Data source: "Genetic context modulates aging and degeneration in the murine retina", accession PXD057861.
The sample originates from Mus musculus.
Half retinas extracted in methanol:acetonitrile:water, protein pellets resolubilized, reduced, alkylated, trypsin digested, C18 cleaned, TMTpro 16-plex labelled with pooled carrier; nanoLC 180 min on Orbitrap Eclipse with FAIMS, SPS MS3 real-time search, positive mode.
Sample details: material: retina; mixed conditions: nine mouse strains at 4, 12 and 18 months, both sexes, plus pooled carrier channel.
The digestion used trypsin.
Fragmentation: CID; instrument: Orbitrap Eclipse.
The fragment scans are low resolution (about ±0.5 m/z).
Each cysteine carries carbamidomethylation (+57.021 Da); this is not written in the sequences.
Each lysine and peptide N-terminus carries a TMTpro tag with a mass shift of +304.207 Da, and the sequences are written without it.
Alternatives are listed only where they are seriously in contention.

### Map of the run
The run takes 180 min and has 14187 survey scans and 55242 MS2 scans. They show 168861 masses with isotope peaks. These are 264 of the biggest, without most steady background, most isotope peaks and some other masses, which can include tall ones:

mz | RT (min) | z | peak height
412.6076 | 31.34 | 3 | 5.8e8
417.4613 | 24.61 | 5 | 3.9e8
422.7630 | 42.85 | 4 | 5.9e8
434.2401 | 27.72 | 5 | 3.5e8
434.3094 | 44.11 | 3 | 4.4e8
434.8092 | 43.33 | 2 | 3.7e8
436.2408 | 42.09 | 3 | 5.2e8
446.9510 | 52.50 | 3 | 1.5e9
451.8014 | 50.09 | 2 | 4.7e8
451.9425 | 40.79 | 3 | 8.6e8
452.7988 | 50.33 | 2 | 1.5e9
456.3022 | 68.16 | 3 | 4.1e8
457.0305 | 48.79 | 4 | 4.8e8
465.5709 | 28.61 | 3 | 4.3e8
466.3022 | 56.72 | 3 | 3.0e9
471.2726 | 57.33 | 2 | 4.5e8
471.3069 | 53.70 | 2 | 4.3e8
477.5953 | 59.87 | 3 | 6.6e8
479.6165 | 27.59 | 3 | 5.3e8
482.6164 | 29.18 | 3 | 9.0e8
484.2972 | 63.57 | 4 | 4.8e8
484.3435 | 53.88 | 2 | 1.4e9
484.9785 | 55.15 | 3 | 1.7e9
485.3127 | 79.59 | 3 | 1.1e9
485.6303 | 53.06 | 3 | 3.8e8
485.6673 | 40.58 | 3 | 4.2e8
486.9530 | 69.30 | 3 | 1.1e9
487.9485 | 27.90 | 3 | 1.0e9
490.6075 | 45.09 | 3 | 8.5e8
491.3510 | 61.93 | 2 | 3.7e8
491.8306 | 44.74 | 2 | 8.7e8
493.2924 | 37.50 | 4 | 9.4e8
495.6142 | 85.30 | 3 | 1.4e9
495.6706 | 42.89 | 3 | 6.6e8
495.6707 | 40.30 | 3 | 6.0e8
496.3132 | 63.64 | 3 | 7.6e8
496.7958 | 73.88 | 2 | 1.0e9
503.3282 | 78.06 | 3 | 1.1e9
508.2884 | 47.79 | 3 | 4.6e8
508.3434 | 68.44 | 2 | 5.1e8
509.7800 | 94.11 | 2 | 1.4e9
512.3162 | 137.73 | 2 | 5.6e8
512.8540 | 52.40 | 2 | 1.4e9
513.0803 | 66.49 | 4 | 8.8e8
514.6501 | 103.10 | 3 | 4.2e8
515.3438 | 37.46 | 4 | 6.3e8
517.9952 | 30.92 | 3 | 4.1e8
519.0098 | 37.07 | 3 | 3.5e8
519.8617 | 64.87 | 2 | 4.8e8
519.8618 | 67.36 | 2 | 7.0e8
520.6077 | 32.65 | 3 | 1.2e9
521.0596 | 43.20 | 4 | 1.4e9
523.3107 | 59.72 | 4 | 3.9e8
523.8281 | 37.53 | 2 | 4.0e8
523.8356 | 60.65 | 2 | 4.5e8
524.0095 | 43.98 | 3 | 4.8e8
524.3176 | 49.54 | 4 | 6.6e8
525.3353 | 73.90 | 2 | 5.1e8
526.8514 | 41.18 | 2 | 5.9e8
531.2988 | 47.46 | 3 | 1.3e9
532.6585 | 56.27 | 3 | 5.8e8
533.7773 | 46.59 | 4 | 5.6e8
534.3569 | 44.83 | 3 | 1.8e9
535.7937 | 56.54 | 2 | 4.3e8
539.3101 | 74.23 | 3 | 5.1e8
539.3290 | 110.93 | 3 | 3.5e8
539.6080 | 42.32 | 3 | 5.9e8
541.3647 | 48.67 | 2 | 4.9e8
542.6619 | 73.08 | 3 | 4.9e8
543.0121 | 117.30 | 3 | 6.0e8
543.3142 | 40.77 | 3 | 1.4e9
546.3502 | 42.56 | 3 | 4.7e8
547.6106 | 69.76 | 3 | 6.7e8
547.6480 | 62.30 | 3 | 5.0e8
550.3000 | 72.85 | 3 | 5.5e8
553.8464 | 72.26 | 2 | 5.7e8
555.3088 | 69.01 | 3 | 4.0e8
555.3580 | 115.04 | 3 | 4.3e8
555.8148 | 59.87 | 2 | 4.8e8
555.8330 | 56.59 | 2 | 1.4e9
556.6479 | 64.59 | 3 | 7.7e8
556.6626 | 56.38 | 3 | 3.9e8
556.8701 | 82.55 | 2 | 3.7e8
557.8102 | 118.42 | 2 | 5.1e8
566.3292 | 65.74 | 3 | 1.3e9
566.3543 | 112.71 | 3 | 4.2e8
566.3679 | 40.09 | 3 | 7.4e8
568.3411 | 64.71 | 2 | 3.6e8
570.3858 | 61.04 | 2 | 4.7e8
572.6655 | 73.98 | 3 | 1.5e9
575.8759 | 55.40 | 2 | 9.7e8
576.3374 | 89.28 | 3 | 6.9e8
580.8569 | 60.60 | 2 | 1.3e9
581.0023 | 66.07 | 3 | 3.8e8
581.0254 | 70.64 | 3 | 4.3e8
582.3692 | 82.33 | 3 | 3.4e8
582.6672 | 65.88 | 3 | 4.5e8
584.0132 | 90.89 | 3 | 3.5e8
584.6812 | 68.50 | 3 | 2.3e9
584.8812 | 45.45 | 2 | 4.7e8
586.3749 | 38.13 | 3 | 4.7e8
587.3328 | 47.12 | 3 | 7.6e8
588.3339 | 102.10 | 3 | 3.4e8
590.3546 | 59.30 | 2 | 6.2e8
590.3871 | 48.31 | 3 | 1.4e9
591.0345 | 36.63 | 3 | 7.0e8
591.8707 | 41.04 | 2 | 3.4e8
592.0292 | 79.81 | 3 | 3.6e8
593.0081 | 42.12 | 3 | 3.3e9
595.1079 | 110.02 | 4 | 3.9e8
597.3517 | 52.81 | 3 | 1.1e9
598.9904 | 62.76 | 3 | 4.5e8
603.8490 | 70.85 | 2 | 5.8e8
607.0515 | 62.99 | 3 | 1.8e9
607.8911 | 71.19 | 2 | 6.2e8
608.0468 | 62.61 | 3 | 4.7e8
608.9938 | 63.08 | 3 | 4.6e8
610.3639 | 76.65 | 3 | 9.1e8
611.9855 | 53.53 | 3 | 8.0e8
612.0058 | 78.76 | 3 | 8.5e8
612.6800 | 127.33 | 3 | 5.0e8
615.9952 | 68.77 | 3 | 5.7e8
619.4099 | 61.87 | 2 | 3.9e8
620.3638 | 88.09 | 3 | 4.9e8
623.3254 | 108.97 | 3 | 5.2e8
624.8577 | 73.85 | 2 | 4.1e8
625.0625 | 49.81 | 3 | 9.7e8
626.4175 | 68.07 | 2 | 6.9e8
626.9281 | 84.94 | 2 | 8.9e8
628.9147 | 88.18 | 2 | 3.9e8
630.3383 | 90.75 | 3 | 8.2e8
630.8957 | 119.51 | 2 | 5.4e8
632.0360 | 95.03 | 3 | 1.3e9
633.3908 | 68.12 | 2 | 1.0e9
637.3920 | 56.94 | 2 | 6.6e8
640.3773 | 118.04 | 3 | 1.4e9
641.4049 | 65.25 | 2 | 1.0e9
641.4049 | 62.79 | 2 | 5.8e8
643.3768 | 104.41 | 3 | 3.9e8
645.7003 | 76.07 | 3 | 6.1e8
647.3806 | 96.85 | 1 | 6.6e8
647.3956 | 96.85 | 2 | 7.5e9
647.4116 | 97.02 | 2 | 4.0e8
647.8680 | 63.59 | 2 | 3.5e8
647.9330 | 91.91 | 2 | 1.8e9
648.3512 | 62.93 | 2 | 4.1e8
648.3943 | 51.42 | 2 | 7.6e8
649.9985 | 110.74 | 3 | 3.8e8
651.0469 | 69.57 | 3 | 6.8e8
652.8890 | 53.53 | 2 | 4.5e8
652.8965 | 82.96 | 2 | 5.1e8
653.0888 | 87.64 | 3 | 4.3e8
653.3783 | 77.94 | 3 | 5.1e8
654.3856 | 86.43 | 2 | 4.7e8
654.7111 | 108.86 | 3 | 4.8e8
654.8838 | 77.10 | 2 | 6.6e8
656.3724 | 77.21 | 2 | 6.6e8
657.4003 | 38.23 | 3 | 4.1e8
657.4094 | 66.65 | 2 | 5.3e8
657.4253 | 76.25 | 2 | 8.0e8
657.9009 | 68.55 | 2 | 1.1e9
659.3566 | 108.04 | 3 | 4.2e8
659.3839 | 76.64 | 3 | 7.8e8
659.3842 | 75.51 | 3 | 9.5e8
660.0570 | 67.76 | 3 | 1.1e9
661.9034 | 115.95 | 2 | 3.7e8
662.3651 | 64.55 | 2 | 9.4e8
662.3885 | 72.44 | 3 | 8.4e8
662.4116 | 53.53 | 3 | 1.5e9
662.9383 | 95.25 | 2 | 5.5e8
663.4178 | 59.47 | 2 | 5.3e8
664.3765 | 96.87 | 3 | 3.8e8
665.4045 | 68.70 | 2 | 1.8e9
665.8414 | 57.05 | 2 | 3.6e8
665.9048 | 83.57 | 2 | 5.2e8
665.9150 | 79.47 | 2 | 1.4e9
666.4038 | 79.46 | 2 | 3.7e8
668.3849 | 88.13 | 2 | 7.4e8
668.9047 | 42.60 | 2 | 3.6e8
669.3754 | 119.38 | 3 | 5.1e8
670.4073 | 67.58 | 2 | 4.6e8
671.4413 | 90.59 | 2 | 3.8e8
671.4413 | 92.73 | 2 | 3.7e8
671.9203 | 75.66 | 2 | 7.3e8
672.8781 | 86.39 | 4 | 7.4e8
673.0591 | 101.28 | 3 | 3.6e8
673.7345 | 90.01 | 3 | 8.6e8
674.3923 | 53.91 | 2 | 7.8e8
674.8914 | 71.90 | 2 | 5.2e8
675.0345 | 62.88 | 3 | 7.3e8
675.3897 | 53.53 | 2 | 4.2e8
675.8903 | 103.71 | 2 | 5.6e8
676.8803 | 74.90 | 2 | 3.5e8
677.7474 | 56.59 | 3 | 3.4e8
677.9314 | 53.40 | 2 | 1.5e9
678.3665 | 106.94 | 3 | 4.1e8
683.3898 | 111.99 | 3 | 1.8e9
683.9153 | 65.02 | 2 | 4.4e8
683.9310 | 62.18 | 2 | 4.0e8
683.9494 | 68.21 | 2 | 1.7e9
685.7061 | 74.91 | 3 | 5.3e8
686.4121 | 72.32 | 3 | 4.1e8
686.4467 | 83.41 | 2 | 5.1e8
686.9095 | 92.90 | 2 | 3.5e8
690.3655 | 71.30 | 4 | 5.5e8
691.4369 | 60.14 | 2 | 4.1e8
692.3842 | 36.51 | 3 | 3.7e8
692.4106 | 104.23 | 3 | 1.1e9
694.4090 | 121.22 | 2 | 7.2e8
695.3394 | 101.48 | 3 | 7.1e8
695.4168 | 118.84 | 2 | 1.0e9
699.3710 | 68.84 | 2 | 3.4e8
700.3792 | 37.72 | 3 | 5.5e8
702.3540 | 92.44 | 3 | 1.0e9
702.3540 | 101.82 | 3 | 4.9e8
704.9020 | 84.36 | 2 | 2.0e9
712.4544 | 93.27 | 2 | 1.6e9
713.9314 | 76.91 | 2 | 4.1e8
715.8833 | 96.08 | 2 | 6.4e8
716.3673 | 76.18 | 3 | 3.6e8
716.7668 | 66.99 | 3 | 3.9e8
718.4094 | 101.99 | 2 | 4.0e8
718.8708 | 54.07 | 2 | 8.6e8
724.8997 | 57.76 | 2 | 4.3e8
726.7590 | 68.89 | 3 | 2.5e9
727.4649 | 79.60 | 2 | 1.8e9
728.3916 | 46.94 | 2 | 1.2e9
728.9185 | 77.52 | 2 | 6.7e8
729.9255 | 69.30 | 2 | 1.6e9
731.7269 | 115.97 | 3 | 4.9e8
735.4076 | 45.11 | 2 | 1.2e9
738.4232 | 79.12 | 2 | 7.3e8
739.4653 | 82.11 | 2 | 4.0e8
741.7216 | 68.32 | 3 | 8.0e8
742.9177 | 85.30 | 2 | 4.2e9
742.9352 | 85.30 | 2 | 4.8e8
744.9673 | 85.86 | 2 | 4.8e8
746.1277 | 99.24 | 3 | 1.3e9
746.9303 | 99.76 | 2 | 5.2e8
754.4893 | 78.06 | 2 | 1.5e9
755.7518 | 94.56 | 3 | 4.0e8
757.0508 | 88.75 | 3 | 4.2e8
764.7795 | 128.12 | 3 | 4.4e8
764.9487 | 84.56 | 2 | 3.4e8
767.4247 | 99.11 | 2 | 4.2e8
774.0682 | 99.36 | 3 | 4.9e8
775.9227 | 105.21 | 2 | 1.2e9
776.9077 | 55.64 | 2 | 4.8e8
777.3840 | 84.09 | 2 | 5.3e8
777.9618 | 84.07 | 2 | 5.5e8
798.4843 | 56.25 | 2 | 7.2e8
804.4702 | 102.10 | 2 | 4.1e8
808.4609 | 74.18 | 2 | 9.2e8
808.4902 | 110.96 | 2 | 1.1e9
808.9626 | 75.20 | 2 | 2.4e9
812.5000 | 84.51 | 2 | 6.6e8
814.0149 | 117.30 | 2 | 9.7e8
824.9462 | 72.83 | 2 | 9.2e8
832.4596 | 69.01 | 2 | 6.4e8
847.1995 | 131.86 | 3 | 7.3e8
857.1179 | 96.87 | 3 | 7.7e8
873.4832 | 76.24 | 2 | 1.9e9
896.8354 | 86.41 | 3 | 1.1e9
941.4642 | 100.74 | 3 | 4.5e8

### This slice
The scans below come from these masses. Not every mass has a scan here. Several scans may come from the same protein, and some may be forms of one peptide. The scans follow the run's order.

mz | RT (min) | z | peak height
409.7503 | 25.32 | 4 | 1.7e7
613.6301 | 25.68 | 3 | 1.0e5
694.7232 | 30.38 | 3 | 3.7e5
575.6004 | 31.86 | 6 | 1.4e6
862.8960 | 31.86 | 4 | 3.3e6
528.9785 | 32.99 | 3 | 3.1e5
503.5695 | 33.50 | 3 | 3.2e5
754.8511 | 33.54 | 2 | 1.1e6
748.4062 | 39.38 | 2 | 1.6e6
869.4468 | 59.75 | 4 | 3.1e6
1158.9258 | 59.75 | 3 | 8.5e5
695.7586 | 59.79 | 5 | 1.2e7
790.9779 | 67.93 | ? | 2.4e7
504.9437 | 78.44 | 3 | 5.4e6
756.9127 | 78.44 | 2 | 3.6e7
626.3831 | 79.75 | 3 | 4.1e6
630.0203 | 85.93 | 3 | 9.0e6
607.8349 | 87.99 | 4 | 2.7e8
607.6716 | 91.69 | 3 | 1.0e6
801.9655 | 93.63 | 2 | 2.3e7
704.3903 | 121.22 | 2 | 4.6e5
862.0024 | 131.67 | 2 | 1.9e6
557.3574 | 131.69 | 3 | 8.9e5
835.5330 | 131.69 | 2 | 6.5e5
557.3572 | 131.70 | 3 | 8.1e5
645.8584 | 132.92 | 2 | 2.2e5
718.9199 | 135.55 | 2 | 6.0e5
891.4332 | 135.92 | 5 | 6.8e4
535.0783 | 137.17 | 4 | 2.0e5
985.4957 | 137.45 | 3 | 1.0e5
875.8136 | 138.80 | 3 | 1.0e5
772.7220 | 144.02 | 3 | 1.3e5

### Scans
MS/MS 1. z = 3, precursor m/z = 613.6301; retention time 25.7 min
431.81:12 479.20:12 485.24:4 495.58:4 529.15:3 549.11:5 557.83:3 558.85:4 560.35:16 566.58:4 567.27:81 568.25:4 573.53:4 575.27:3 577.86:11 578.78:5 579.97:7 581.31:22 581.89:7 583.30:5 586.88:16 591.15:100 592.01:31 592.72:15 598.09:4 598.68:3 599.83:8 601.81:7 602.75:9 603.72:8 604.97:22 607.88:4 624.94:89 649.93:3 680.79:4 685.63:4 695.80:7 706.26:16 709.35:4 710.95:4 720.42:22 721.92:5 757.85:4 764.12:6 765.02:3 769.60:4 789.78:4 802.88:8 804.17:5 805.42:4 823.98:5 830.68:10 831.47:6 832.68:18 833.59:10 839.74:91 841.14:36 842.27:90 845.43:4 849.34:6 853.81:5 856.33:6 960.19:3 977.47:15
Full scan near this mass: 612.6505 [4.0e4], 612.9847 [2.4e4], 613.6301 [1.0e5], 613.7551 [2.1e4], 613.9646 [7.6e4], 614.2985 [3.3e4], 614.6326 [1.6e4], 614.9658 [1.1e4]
Hits: {"GGGDDRQELQGCSR": 0.98}
Protein: Uncharacterized protein C9orf40 homolog (Q8VCE4)
Fragment assignments: {"591.15": "b4", "624.94": "y10^2+", "567.27": "y9^2+", "592.01": "b4 13C", "720.42": "y6", "832.68": "b13^2+", "560.35": "b8^2+", "706.26": "b5", "977.47": "y8", "479.20": "y4", "431.81": "b6^2+", "849.34": "y7"}

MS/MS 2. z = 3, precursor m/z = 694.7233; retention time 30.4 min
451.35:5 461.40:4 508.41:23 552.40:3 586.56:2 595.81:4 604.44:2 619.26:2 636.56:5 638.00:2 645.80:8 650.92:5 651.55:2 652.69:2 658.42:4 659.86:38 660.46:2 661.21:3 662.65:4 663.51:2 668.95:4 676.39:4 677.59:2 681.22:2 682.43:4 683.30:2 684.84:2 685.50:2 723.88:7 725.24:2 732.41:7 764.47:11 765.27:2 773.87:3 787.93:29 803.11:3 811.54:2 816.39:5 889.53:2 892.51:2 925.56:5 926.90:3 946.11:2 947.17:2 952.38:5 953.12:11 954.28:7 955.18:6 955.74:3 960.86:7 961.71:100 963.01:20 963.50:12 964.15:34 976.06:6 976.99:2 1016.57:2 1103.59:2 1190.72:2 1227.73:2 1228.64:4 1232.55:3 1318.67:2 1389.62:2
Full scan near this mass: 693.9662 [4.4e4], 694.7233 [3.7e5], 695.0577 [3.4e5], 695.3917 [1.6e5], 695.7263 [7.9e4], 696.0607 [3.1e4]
Hits: {"RPSVGSQSSQAGQGK": 0.99}
Protein: Histone lysine demethylase PHF8 (Phf8, Q80TJ7)
Fragment assignments: {"659.86": "b10^2+", "787.93": "b13^2+", "508.41": "y2", "764.47": "y5", "723.88": "b12^2+", "636.56": "y3", "816.39": "b14^2+", "451.35": "y1", "461.40": "b1", "595.81": "b9^2+", "552.40": "b8^2+", "1016.57": "b7", "1318.67": "b10", "1103.59": "b8", "1190.72": "b9", "892.51": "y6"}

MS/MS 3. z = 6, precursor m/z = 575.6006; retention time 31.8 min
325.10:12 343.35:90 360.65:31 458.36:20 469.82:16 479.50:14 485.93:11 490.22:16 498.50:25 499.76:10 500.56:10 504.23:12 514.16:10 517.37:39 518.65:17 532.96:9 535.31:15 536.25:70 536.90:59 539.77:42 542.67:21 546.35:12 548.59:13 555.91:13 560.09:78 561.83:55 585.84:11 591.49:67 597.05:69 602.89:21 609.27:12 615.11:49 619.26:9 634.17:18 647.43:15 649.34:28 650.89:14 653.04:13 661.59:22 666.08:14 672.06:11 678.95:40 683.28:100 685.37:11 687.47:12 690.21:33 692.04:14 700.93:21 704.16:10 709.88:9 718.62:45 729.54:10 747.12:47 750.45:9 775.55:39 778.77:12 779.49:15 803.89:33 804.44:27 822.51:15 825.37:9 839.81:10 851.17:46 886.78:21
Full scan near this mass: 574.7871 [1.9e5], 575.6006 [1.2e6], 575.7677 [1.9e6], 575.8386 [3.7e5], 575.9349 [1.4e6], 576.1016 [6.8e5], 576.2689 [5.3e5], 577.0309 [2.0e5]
Hits: {"TENAGDQHGGGGGGGSGAAGGGGGENYDDPHK": 0.99}
Protein: Heterogeneous nuclear ribonucleoprotein L (Hnrnpl, Q8R081)
Fragment assignments: {"343.35": "y3^2+", "851.17": "b17^2+", "775.55": "y12^2+", "649.34": "b3", "535.31": "b2", "822.51": "b16^2+", "685.37": "y3", "750.45": "b14^2+"}

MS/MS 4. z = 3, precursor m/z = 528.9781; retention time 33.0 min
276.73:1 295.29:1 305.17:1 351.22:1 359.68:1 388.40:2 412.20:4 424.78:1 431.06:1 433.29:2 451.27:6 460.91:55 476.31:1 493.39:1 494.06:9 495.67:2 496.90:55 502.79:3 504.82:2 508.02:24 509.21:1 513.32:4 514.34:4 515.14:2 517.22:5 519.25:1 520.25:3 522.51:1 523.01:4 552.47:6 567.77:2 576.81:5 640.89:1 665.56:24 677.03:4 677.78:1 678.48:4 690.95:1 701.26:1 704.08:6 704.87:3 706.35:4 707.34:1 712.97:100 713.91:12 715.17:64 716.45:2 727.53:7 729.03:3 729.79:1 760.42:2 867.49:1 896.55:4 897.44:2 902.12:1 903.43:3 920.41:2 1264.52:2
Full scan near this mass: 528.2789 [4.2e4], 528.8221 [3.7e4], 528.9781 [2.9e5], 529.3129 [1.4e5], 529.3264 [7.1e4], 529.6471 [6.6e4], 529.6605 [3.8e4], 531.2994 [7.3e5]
Hits: {"QRESDITK": 0.99}
Protein: T-complex protein 1 subunit alpha (Tcp1, P11983)
Fragment assignments: {"460.91": "b5^2+", "665.56": "y3", "451.27": "y1", "552.47": "y2", "517.22": "b6^2+", "576.81": "y7^2+", "903.43": "b5-NH3", "920.41": "b5"}

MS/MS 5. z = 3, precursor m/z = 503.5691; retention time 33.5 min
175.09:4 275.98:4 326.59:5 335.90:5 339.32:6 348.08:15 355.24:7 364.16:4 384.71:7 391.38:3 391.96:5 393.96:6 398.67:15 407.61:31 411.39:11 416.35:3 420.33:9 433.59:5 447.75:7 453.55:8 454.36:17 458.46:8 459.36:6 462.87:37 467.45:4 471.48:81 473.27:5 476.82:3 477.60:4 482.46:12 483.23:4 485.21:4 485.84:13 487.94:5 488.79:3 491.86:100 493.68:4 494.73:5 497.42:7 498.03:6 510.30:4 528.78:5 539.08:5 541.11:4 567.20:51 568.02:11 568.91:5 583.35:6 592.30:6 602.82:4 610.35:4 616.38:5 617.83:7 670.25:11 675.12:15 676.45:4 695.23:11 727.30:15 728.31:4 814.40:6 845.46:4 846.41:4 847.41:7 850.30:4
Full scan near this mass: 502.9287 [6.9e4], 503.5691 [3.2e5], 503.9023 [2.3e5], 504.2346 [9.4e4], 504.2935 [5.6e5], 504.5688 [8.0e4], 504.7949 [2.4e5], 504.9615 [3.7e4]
Hits: {"DYSGSQGGYDR": 0.99}
Protein: RNA-binding protein 3 (Rbm3, O89086)
Fragment assignments: {"471.48": "b6^2+", "567.20": "y5", "462.87": "b6-H2O^2+", "407.61": "b5^2+", "348.08": "y6^2+", "727.30": "b4", "398.67": "b5-H2O^2+", "670.25": "b3", "695.23": "y6", "568.02": "y5 13C", "420.33": "y8^2+ or b1", "814.40": "b5", "583.35": "b2", "510.30": "y4", "728.31": "b4 13C", "175.09": "y1"}

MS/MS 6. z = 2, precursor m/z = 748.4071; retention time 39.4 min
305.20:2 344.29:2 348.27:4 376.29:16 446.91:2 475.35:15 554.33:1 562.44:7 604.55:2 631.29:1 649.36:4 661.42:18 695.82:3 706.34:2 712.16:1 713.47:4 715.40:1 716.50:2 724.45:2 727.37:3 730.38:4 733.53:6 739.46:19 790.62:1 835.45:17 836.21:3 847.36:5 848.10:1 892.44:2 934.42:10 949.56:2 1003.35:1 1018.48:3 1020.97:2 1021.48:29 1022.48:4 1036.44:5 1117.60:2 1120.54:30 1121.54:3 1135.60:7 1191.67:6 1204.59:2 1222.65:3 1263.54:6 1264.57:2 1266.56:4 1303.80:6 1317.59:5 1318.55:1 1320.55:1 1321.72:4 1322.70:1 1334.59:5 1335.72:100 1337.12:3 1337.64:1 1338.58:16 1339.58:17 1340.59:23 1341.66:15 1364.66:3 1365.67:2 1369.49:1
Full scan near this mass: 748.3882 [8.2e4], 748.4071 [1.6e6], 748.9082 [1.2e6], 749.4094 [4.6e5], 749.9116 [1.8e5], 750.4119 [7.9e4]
Hits: {"AVSSGEGGSVSVR": 0.99}
Protein: G protein-regulated inducer of neurite outgrowth 1 (Gprin1, Q3UNH4)
Fragment assignments: {"1120.54": "y12", "1021.48": "y11", "739.46": "p-H2O^2+", "661.42": "y7", "835.45": "b6", "376.29": "b1", "475.35": "b2", "934.42": "y10", "562.44": "b3", "1135.60": "b10", "1303.80": "b12-H2O", "847.36": "y9", "1036.44": "b9", "1321.72": "b12", "348.27": "a1", "1022.48": "y11 13C", "649.36": "b4", "1222.65": "b11", "1121.54": "y12 13C", "1018.48": "b9-H2O", "1117.60": "b10-H2O", "949.56": "b8", "892.44": "b7", "706.34": "b5", "1204.59": "b11-H2O", "1322.70": "b12 13C"}

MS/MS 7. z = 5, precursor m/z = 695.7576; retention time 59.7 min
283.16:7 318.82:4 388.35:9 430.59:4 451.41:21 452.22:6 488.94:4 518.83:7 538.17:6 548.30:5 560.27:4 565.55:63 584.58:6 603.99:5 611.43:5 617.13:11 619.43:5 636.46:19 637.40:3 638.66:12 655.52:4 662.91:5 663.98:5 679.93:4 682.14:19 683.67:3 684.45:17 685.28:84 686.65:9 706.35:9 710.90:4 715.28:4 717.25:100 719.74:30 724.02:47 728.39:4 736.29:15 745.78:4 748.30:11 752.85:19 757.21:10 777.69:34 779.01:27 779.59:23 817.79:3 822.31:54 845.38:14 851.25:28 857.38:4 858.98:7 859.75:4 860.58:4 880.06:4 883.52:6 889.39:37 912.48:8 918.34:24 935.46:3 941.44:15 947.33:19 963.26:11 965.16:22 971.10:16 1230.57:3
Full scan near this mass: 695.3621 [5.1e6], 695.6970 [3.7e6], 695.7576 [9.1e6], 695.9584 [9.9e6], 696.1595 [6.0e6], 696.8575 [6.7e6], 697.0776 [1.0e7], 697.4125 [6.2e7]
Hits: {"AIAHYEQSADYYKGEESNSSANK": 0.99}
Protein: Beta-soluble NSF attachment protein (Napb, P28663) (or a close relative)
Fragment assignments: {"717.25": "b13^3+", "565.55": "y2", "822.31": "b16^3+", "889.39": "b18^3+", "777.69": "b11^2+", "851.25": "b17^3+", "918.34": "b19^3+", "451.41": "y1", "636.46": "y3", "947.33": "b20^3+", "971.10": "b21^3+", "736.29": "b14^3+", "638.66": "b9^2+", "706.35": "y4-NH3", "858.98": "b12^2+", "452.22": "y1 13C", "619.43": "y3-NH3", "318.82": "y3^2+", "880.06": "y11^2+", "560.27": "b3", "637.40": "y3 13C"}

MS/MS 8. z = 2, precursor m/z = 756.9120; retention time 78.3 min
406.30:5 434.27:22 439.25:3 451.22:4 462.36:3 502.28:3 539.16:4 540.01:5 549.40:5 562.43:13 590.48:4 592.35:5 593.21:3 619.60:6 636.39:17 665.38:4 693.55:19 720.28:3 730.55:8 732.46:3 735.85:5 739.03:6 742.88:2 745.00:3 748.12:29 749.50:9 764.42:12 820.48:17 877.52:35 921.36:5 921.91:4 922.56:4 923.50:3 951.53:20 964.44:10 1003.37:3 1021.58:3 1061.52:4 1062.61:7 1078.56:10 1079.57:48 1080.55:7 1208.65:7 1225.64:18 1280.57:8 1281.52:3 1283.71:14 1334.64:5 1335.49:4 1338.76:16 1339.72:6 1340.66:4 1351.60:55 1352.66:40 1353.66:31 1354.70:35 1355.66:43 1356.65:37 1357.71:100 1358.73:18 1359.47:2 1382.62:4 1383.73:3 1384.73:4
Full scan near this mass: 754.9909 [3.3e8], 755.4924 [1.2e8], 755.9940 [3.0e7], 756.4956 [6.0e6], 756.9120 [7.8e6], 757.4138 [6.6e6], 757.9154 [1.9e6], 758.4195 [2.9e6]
Hits: {"EQMAISGGFIR": 0.99}
Protein: Synaptosomal-associated protein 25 (Snap25, P60879)
Fragment assignments: {"1079.57": "y10", "877.52": "b5", "748.12": "p-H2O^2+", "434.27": "b1", "951.53": "y9", "693.55": "b3", "1225.64": "b9", "820.48": "y8", "636.39": "y6", "1338.76": "b10", "562.43": "b2", "764.42": "b4", "964.44": "b6", "1078.56": "b8", "749.50": "y7", "1208.65": "b9-NH3", "1062.61": "y10-NH3", "1080.55": "y10 13C", "1339.72": "b10 13C", "406.30": "a1", "549.40": "y5", "665.38": "a3", "1021.58": "b7", "732.46": "y7-NH3"}

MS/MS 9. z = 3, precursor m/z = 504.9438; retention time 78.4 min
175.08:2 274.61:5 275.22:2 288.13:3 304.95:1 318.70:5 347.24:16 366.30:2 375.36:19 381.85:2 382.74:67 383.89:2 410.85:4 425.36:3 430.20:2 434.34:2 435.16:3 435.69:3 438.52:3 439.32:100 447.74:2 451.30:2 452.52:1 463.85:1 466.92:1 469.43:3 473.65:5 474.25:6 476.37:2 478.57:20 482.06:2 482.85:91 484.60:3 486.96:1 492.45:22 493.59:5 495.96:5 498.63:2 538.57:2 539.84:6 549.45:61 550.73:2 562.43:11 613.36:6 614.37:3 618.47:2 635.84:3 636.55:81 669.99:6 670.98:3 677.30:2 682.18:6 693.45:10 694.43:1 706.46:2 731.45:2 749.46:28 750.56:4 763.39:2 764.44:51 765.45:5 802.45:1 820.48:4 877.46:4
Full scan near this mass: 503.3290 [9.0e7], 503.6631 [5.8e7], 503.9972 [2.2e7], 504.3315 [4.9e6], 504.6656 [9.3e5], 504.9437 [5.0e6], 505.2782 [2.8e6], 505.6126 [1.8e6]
The same neutral mass as scan 8, at another charge and at about the same time. The peaks in common include scan 8's b2, b3, b4, b5, y5, y6, y7 and y8.
Hits: {"EQMAISGGFIR": 0.99}
Protein: Synaptosomal-associated protein 25 (Snap25, P60879)
Fragment assignments: {"439.32": "b5^2+", "482.85": "b6^2+", "636.55": "y6", "382.74": "b4^2+", "549.45": "y5", "764.44": "b4", "749.46": "y7", "492.45": "y4", "375.36": "y7^2+", "347.24": "b3^2+", "562.43": "b2", "693.45": "b3", "669.99": "b10^2+", "765.45": "b4 13C", "318.70": "y6^2+", "493.59": "y4 13C", "750.56": "y7 13C", "410.85": "y8^2+", "820.48": "y8", "877.46": "b5", "434.34": "b1", "175.08": "y1", "476.37": "y9^2+", "694.43": "b3 13C"}

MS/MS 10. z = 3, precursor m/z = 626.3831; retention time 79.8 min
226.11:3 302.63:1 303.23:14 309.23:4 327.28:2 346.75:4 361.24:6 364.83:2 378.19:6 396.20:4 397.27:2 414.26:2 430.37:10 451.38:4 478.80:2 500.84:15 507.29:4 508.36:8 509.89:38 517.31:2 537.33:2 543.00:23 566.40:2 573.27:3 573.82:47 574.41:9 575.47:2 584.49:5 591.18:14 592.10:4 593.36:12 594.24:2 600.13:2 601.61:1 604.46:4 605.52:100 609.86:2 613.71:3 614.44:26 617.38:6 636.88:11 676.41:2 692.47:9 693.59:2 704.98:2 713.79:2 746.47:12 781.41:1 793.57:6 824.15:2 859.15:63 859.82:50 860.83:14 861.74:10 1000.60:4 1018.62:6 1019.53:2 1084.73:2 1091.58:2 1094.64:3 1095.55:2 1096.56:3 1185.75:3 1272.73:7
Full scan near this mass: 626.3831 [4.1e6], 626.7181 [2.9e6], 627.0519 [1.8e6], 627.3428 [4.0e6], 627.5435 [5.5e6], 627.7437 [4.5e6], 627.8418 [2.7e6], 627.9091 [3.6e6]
Hits: {"VITQIPGATSPGK": 0.99}
Protein: G protein-regulated inducer of neurite outgrowth 1 (Gprin1, Q3UNH4)
Fragment assignments: {"605.52": "y3", "859.82": "b5", "509.89": "y8^2+", "543.00": "b8^2+", "500.84": "y8-H2O^2+", "860.83": "b5 13C", "303.23": "y3^2+", "593.36": "b9^2+", "746.47": "b4", "636.88": "b10^2+", "430.37": "b5^2+", "692.47": "y4", "508.36": "y2", "1272.73": "b10", "1018.62": "y8", "793.57": "y5", "584.49": "b9-H2O^2+", "451.38": "y1", "1000.60": "y8-H2O", "346.75": "y4^2+", "507.29": "b7^2+", "1185.75": "b9", "478.80": "b6^2+", "566.40": "y9^2+", "693.59": "y4 13C", "676.41": "b11-H2O^2+", "1019.53": "y8 13C", "1084.73": "b8"}

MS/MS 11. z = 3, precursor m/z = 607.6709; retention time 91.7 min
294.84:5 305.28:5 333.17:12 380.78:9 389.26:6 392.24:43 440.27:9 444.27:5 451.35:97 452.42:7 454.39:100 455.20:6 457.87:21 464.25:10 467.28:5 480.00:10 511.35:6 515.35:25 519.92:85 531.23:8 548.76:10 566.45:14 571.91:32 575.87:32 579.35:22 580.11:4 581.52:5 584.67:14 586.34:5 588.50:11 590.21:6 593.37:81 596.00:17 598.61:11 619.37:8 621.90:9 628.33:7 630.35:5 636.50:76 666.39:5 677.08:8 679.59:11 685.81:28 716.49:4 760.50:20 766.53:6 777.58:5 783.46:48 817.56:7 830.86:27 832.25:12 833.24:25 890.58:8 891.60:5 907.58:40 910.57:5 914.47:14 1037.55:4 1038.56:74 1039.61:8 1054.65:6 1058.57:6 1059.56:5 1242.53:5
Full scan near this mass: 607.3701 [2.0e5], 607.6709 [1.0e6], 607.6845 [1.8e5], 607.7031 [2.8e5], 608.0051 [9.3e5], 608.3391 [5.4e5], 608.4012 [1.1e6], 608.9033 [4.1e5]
Hits: {"LNNNFMFGQK": 0.99}
Protein: Heterogeneous nuclear ribonucleoprotein L (Hnrnpl, Q8R081)
Fragment assignments: {"454.39": "b5^2+", "451.35": "y1", "519.92": "b6^2+", "593.37": "b7^2+", "636.50": "y3", "1038.56": "b6", "783.46": "y4", "392.24": "y4^2+", "907.58": "b5", "685.81": "b9^2+", "515.35": "b2-NH3", "579.35": "y2", "457.87": "y5^2+", "760.50": "b4", "914.47": "y5", "588.50": "y7^2+", "380.78": "b4^2+", "621.90": "b8^2+", "677.08": "b9-H2O^2+", "1039.61": "b6 13C", "619.37": "y3-NH3", "531.23": "y6^2+", "452.42": "y1 13C", "628.33": "b3-H2O", "766.53": "y4-NH3", "1242.53": "b8"}

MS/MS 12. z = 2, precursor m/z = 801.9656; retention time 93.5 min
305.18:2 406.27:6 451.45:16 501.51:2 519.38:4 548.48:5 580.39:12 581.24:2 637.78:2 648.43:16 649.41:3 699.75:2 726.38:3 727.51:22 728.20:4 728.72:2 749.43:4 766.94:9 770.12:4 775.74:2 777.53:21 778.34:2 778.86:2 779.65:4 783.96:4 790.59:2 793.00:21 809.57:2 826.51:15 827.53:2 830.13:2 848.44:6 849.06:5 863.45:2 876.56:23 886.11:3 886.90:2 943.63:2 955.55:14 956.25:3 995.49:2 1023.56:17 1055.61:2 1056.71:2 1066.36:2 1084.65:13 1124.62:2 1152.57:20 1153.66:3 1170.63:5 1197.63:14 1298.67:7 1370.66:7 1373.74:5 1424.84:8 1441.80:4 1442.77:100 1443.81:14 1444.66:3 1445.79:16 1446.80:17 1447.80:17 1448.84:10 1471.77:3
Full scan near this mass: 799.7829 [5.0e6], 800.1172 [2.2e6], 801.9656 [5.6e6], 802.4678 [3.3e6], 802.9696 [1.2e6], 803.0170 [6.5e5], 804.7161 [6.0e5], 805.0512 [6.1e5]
Hits: {"TLEEVFEK": 0.99}
Protein: Nucleolin (Ncl, P09405)
Fragment assignments: {"876.56": "b5", "727.51": "y3", "777.53": "b4", "793.00": "p-H2O^2+", "1152.57": "b7", "1023.56": "b6", "451.45": "y1", "648.43": "b3", "826.51": "y4", "1197.63": "y7", "955.55": "y5", "1084.65": "y6", "580.39": "y2", "848.44": "a5", "406.27": "b1", "519.38": "b2", "749.43": "a4", "649.41": "b3 13C", "1153.66": "b7 13C", "581.24": "y2 13C", "827.53": "y4 13C", "778.34": "b4 13C"}

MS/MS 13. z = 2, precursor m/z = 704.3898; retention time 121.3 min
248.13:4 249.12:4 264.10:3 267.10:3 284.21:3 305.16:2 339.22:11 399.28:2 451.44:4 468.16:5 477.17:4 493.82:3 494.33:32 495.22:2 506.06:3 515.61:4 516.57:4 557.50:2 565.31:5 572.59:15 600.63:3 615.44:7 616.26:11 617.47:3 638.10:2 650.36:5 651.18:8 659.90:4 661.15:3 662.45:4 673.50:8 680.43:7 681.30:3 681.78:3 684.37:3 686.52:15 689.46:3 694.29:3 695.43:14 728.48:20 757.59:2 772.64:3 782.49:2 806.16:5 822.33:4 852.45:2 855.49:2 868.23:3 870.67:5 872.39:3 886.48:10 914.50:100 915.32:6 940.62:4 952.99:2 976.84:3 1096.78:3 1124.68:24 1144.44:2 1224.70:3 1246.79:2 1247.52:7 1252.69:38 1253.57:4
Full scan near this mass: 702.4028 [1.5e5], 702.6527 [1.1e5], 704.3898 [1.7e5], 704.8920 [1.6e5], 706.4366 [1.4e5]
Hits: {"YFLWPLQH": 0.99}
Protein: Ribosyldihydronicotinamide dehydrogenase [quinone] (Nqo2, Q9JI75)
Fragment assignments: {"914.50": "b4", "1252.69": "b7", "494.33": "y4", "1124.68": "b6", "728.48": "b3", "695.43": "p-H2O^2+", "886.48": "a4", "615.44": "b2", "680.43": "y5", "915.32": "b4 13C", "1253.57": "b7 13C", "940.62": "y7", "267.10": "y2-NH3", "681.30": "y5 13C", "284.21": "y2", "1224.70": "a7", "495.22": "y4 13C"}

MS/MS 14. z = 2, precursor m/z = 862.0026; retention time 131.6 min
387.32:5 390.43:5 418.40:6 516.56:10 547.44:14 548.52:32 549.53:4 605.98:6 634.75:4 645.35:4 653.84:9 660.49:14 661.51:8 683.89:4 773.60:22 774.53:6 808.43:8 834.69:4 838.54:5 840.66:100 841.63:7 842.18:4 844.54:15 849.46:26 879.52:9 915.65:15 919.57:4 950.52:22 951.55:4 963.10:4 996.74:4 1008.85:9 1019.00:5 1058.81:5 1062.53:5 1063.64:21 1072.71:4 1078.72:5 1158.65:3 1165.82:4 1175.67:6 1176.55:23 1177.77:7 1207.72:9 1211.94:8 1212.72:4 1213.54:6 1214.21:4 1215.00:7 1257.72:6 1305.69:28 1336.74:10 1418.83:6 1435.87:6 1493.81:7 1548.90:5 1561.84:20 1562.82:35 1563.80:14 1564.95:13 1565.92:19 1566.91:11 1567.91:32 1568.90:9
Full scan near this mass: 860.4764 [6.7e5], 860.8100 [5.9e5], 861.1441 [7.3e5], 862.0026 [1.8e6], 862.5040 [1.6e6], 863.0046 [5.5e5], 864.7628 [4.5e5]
Hits: {"LELLAAYEEVIR": 0.99}
Protein: Drebrin (Dbn1, Q9QXS6)
Fragment assignments: {"1305.69": "y11", "950.52": "y8", "773.60": "b4", "1063.64": "y9", "844.54": "b5", "915.65": "b6", "660.49": "b3", "547.44": "b2", "1336.74": "b9", "1207.72": "b8", "879.52": "y7", "808.43": "y6", "1418.83": "b10-NH3", "774.53": "b4 13C", "1435.87": "b10", "418.40": "b1", "390.43": "a1", "1078.72": "b7", "387.32": "y3", "1548.90": "b11", "645.35": "y5", "951.55": "y8 13C", "1158.65": "y10-H2O"}

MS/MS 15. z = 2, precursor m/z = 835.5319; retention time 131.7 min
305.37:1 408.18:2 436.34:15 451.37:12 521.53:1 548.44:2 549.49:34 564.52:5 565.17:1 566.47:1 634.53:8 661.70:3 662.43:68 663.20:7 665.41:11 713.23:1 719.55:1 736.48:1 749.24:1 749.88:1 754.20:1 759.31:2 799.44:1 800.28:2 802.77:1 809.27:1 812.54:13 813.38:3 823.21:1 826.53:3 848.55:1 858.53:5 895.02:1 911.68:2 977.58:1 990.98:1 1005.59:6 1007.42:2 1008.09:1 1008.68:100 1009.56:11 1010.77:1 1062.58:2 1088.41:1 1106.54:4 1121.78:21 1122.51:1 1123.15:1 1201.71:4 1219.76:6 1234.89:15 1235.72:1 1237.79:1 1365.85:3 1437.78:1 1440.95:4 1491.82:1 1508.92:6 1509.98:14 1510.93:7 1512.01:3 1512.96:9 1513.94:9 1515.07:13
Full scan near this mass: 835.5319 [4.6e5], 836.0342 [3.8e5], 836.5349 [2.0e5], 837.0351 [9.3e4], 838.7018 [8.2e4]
Hits: {"MLLPVFTLK": 0.99}
Protein: BBSome complex member BBS2 (Bbs2, Q9CWF6)
Fragment assignments: {"1008.68": "y6", "662.43": "b3", "549.49": "b2", "1121.78": "y7", "1234.89": "y8", "436.34": "b1", "812.54": "y4", "451.37": "y1", "1009.56": "y6 13C", "665.41": "y3", "634.53": "a3", "1219.76": "b8", "1005.59": "b6", "858.53": "b5", "564.52": "y2", "1201.71": "b8-H2O", "826.53": "p-H2O^2+", "813.38": "y4 13C", "408.18": "a1", "911.68": "y5", "1235.72": "y8 13C"}

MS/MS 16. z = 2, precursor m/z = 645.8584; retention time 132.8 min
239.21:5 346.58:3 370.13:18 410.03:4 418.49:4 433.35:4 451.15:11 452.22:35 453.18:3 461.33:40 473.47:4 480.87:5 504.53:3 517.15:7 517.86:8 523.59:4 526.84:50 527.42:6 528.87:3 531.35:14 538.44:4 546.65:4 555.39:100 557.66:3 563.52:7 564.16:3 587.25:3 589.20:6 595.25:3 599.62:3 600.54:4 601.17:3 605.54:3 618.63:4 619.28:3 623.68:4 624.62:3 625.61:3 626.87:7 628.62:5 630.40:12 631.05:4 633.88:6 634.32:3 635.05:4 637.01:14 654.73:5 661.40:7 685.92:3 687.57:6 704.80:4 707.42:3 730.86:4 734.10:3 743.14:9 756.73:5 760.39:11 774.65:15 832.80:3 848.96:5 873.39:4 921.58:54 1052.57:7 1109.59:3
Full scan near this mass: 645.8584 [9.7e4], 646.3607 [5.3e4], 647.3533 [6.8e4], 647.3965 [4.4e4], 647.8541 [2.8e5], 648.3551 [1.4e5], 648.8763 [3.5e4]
Hits: {"IIVGSFMGY": 0.99}
Protein: Protein PTHB1 (Bbs9, Q811G0)
Fragment assignments: {"921.58": "b6", "370.13": "y3", "774.65": "b5", "637.01": "p-H2O^2+", "531.35": "b2", "630.40": "b3", "760.39": "y7", "1052.57": "b7", "661.40": "y6", "517.15": "y4", "687.57": "b4", "239.21": "y2", "873.39": "y8", "418.49": "b1", "1109.59": "b8"}

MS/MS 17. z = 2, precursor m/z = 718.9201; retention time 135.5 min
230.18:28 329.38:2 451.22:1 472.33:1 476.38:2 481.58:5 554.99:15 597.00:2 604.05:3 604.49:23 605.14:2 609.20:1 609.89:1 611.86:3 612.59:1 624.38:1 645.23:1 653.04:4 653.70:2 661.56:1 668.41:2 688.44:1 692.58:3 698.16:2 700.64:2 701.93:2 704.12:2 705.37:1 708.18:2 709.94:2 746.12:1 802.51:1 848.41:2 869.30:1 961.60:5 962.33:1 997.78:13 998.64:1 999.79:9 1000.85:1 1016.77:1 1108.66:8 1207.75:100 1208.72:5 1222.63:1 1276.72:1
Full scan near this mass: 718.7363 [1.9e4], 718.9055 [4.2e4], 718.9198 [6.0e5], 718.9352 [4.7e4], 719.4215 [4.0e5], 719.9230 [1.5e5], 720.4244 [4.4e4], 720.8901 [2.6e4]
Hits: {"LTLDTIFVPN": 0.75}
Protein: Non-selective voltage-gated ion channel VDAC3 (Vdac3, Q60931), if the peptide is right
Fragment assignments: {"1207.75": "b8", "230.18": "y2", "604.49": "a3", "1108.66": "b7", "961.60": "b6", "1208.72": "b8 13C", "848.41": "b5"}

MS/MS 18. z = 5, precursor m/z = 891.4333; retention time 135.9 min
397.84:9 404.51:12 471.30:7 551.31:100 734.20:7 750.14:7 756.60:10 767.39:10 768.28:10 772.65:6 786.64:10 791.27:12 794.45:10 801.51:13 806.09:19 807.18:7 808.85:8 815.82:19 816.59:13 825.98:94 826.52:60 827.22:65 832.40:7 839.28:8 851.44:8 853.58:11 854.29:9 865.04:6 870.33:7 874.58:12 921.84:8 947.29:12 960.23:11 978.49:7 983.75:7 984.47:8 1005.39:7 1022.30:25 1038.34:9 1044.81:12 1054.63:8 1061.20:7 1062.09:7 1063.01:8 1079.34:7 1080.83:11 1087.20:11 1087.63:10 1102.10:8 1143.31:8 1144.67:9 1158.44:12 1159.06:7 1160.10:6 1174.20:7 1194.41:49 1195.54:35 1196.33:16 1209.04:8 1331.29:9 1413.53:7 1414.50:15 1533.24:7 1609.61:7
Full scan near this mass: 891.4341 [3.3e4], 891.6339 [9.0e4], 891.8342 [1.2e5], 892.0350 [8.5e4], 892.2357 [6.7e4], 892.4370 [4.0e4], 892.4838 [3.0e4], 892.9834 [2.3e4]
Hits: {"VPPPVFYNKPPEIDITCWDADPVPEEEEGFEGGD": 0.90}
Protein: Drebrin (Dbn1, Q9QXS6)
Fragment assignments: {"825.98": "b9^2+", "1194.41": "y11", "1195.54": "y11 13C", "1158.44": "b15^2+", "874.58": "b10^2+", "794.45": "b5", "397.84": "b5^2+", "839.28": "y8", "1079.34": "y10-H2O"}

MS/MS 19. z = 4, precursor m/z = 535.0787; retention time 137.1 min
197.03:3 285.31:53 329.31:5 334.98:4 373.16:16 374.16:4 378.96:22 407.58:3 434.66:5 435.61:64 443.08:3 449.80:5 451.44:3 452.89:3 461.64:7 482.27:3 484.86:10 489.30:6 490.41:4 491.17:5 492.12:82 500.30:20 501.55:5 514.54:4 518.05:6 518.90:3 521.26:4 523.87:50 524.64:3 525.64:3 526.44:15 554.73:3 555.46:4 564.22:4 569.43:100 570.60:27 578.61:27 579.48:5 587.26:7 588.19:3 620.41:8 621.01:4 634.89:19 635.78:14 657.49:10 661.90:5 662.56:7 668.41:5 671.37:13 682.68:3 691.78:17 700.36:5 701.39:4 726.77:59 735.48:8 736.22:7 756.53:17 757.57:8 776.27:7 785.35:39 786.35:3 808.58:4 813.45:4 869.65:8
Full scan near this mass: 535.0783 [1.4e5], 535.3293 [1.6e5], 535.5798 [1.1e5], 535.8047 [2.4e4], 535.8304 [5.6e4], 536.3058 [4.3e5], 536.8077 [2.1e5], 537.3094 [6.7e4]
Hits: {"LAPAVLLSGLTEVPVPTR": 0.99}
Protein: Sodium bicarbonate cotransporter 3 (Slc4a7, Q8BTY2)
Fragment assignments: {"569.43": "y5", "492.12": "b7^2+", "726.77": "b12-H2O^2+", "285.31": "y5^2+", "785.35": "b13^2+", "578.61": "y11^2+", "570.60": "y5 13C", "378.96": "b5^2+", "634.89": "y12^2+", "756.53": "b5", "691.78": "y13^2+", "373.16": "y3", "671.37": "b11^2+", "657.49": "b4", "620.41": "b10^2+", "869.65": "b6", "757.57": "b5 13C", "735.48": "b12^2+", "489.30": "b2", "668.41": "y6", "374.16": "y3 13C"}

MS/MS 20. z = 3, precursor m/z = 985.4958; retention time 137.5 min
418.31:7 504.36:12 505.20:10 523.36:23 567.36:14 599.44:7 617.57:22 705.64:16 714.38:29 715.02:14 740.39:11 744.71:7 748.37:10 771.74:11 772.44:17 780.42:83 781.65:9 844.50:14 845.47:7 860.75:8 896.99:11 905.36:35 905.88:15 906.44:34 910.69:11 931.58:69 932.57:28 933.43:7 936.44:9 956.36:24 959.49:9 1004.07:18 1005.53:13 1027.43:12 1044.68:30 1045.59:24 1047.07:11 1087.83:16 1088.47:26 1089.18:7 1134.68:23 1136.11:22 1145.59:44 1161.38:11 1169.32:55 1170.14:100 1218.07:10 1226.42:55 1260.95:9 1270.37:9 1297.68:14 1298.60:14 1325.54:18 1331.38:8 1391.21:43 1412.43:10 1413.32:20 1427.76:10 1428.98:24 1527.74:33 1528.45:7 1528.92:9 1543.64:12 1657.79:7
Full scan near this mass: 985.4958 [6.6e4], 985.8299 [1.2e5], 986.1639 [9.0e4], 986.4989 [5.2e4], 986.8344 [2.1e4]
Hits: {"AFEQPQEYDDPNATISNILSELR": 0.99}
Protein: Intraflagellar transport protein 57 homolog (Ift57, Q8BXG3)
Fragment assignments: {"780.42": "b4", "931.58": "y8", "1226.42": "b19^2+", "1169.32": "b18^2+", "1145.59": "y10", "905.36": "b13^2+", "1527.74": "b10", "1044.68": "y9", "714.38": "y13^2+", "932.57": "y8 13C", "1088.47": "y19^2+", "956.36": "b14^2+", "1045.59": "y9 13C", "1134.68": "b7", "523.36": "b2", "705.64": "y13-H2O^2+", "1297.68": "b8", "1298.60": "b8 13C", "844.50": "y7", "1005.53": "b6", "504.36": "y4", "1047.07": "b16-H2O^2+", "1427.76": "y13", "599.44": "y5-H2O", "1657.79": "y15", "845.47": "y7 13C"}

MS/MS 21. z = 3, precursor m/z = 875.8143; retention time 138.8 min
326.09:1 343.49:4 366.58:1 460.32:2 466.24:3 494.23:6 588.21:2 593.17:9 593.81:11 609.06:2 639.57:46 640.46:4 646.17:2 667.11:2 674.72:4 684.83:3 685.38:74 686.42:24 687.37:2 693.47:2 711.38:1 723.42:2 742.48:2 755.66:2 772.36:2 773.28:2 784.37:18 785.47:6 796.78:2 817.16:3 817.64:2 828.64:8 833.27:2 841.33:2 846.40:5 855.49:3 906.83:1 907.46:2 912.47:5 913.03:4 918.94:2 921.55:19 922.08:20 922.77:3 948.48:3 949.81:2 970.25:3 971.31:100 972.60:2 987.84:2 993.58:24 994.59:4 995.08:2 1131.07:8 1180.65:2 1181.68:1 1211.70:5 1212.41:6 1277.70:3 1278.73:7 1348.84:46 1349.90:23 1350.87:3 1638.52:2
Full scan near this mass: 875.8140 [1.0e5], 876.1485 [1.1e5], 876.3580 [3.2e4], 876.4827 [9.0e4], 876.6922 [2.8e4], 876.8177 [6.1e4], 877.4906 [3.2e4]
Hits: {"LLLSDFPEEPPLWVPPSGTAR": 0.90}
Protein: Uncharacterized protein C9orf40 homolog (Q8VCE4)
Fragment assignments: {"971.31": "b14^2+", "685.38": "y7", "1348.84": "b9", "639.57": "y12^2+", "686.42": "y7 13C", "993.58": "b6", "1349.90": "b9 13C", "921.55": "b13^2+", "784.37": "y8", "1131.07": "b18-H2O^2+", "785.47": "y8 13C", "912.47": "b13-H2O^2+", "846.40": "b5", "994.59": "b6 13C", "1277.70": "y12", "817.16": "y15^2+", "1180.65": "y11", "588.21": "y6", "723.42": "b10^2+", "1181.68": "y11 13C"}

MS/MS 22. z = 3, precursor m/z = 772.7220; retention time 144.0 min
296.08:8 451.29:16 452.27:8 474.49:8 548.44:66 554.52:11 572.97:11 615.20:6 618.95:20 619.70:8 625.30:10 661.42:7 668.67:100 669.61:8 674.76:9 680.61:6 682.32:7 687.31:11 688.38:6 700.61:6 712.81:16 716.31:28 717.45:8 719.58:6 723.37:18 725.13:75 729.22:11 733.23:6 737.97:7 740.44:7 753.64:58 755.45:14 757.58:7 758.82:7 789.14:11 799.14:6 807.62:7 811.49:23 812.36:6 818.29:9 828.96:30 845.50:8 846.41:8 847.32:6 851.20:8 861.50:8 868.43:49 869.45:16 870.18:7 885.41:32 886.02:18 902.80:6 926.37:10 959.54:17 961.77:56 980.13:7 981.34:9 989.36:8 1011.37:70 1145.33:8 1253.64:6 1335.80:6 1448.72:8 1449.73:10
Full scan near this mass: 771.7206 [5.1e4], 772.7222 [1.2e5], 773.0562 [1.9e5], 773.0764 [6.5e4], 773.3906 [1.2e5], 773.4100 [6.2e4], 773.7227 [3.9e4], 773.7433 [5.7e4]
Hits: {"QALVEFEDVLGACNAVNY": 0.90}
Protein: Heterogeneous nuclear ribonucleoprotein L (Hnrnpl, Q8R081)
Fragment assignments: {"668.67": "b9^2+", "725.13": "b10^2+", "1011.37": "b16^2+", "753.64": "b11^2+", "961.77": "b15^2+", "868.43": "y8", "811.49": "y7", "618.95": "b8^2+", "723.37": "y6-NH3", "869.45": "y8 13C", "789.14": "b12^2+", "926.37": "b14^2+", "981.34": "y9", "845.50": "b5", "1448.72": "b10", "296.08": "y2", "740.44": "y6", "812.36": "y7 13C", "1335.80": "b9"}

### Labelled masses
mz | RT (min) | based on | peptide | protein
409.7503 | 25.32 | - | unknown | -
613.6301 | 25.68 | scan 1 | GGGDDRQELQGCSR | Uncharacterized protein C9orf40 homolog (Q8VCE4)
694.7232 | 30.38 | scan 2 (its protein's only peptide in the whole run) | RPSVGSQSSQAGQGK | Phf8 (rests on one peptide)
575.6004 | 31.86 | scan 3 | TENAGDQHGGGGGGGSGAAGGGGGENYDDPHK | Hnrnpl
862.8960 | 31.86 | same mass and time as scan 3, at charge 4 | TENAGDQHGGGGGGGSGAAGGGGGENYDDPHK | Hnrnpl
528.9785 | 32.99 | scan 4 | QRESDITK | Tcp1
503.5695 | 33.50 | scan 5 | DYSGSQGGYDR | Rbm3
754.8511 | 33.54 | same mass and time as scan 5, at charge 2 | DYSGSQGGYDR | Rbm3
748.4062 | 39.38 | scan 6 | AVSSGEGGSVSVR | Gprin1
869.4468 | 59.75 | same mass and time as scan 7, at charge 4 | AIAHYEQSADYYKGEESNSSANK | Napb (or a close relative)
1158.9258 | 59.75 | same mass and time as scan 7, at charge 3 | AIAHYEQSADYYKGEESNSSANK | Napb (or a close relative)
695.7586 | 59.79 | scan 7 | AIAHYEQSADYYKGEESNSSANK | Napb (or a close relative)
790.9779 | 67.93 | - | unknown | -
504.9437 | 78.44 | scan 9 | EQMAISGGFIR | Snap25
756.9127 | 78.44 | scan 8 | EQMAISGGFIR | Snap25
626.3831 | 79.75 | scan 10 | VITQIPGATSPGK | Gprin1
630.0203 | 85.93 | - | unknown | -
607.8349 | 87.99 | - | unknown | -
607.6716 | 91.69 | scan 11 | LNNNFMFGQK | Hnrnpl
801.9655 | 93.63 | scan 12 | TLEEVFEK | Ncl
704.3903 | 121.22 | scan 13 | YFLWPLQH | Nqo2
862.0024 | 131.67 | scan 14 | LELLAAYEEVIR | Dbn1
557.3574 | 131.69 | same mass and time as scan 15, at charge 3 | MLLPVFTLK | Bbs2
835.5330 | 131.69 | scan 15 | MLLPVFTLK | Bbs2
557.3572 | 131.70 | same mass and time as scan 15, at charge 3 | MLLPVFTLK | Bbs2
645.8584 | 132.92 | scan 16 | IIVGSFMGY | Bbs9
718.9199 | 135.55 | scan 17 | LTLDTIFVPN (uncertain) | Vdac3, if the peptide is right
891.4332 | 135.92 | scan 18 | VPPPVFYNKPPEIDITCWDADPVPEEEEGFEGGD | Dbn1
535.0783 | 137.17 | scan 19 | LAPAVLLSGLTEVPVPTR | Slc4a7
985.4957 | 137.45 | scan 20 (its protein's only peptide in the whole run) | AFEQPQEYDDPNATISNILSELR | Ift57 (rests on one peptide)
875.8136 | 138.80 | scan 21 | LLLSDFPEEPPLWVPPSGTAR | Uncharacterized protein C9orf40 homolog (Q8VCE4)
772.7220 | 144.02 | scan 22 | QALVEFEDVLGACNAVNY | Hnrnpl

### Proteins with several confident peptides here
- Scans 1 and 21: 2 peptides of Uncharacterized protein C9orf40 homolog (Q8VCE4). These scans cover residues 19-39 and 62-75 of its 163 residues.
- Scans 3, 11 and 22: 3 peptides of Heterogeneous nuclear ribonucleoprotein L (Hnrnpl, Q8R081). These scans cover residues 63-94, 136-153 and 436-445 of its 586 residues.
- Scans 6 and 10: 2 peptides of G protein-regulated inducer of neurite outgrowth 1 (Gprin1, Q3UNH4). These scans cover residues 313-325 and 567-579 of its 932 residues.
- Scans 14 and 18: 2 peptides of Drebrin (Dbn1, Q9QXS6). These scans cover residues 11-22 and 673-706 of its 706 residues.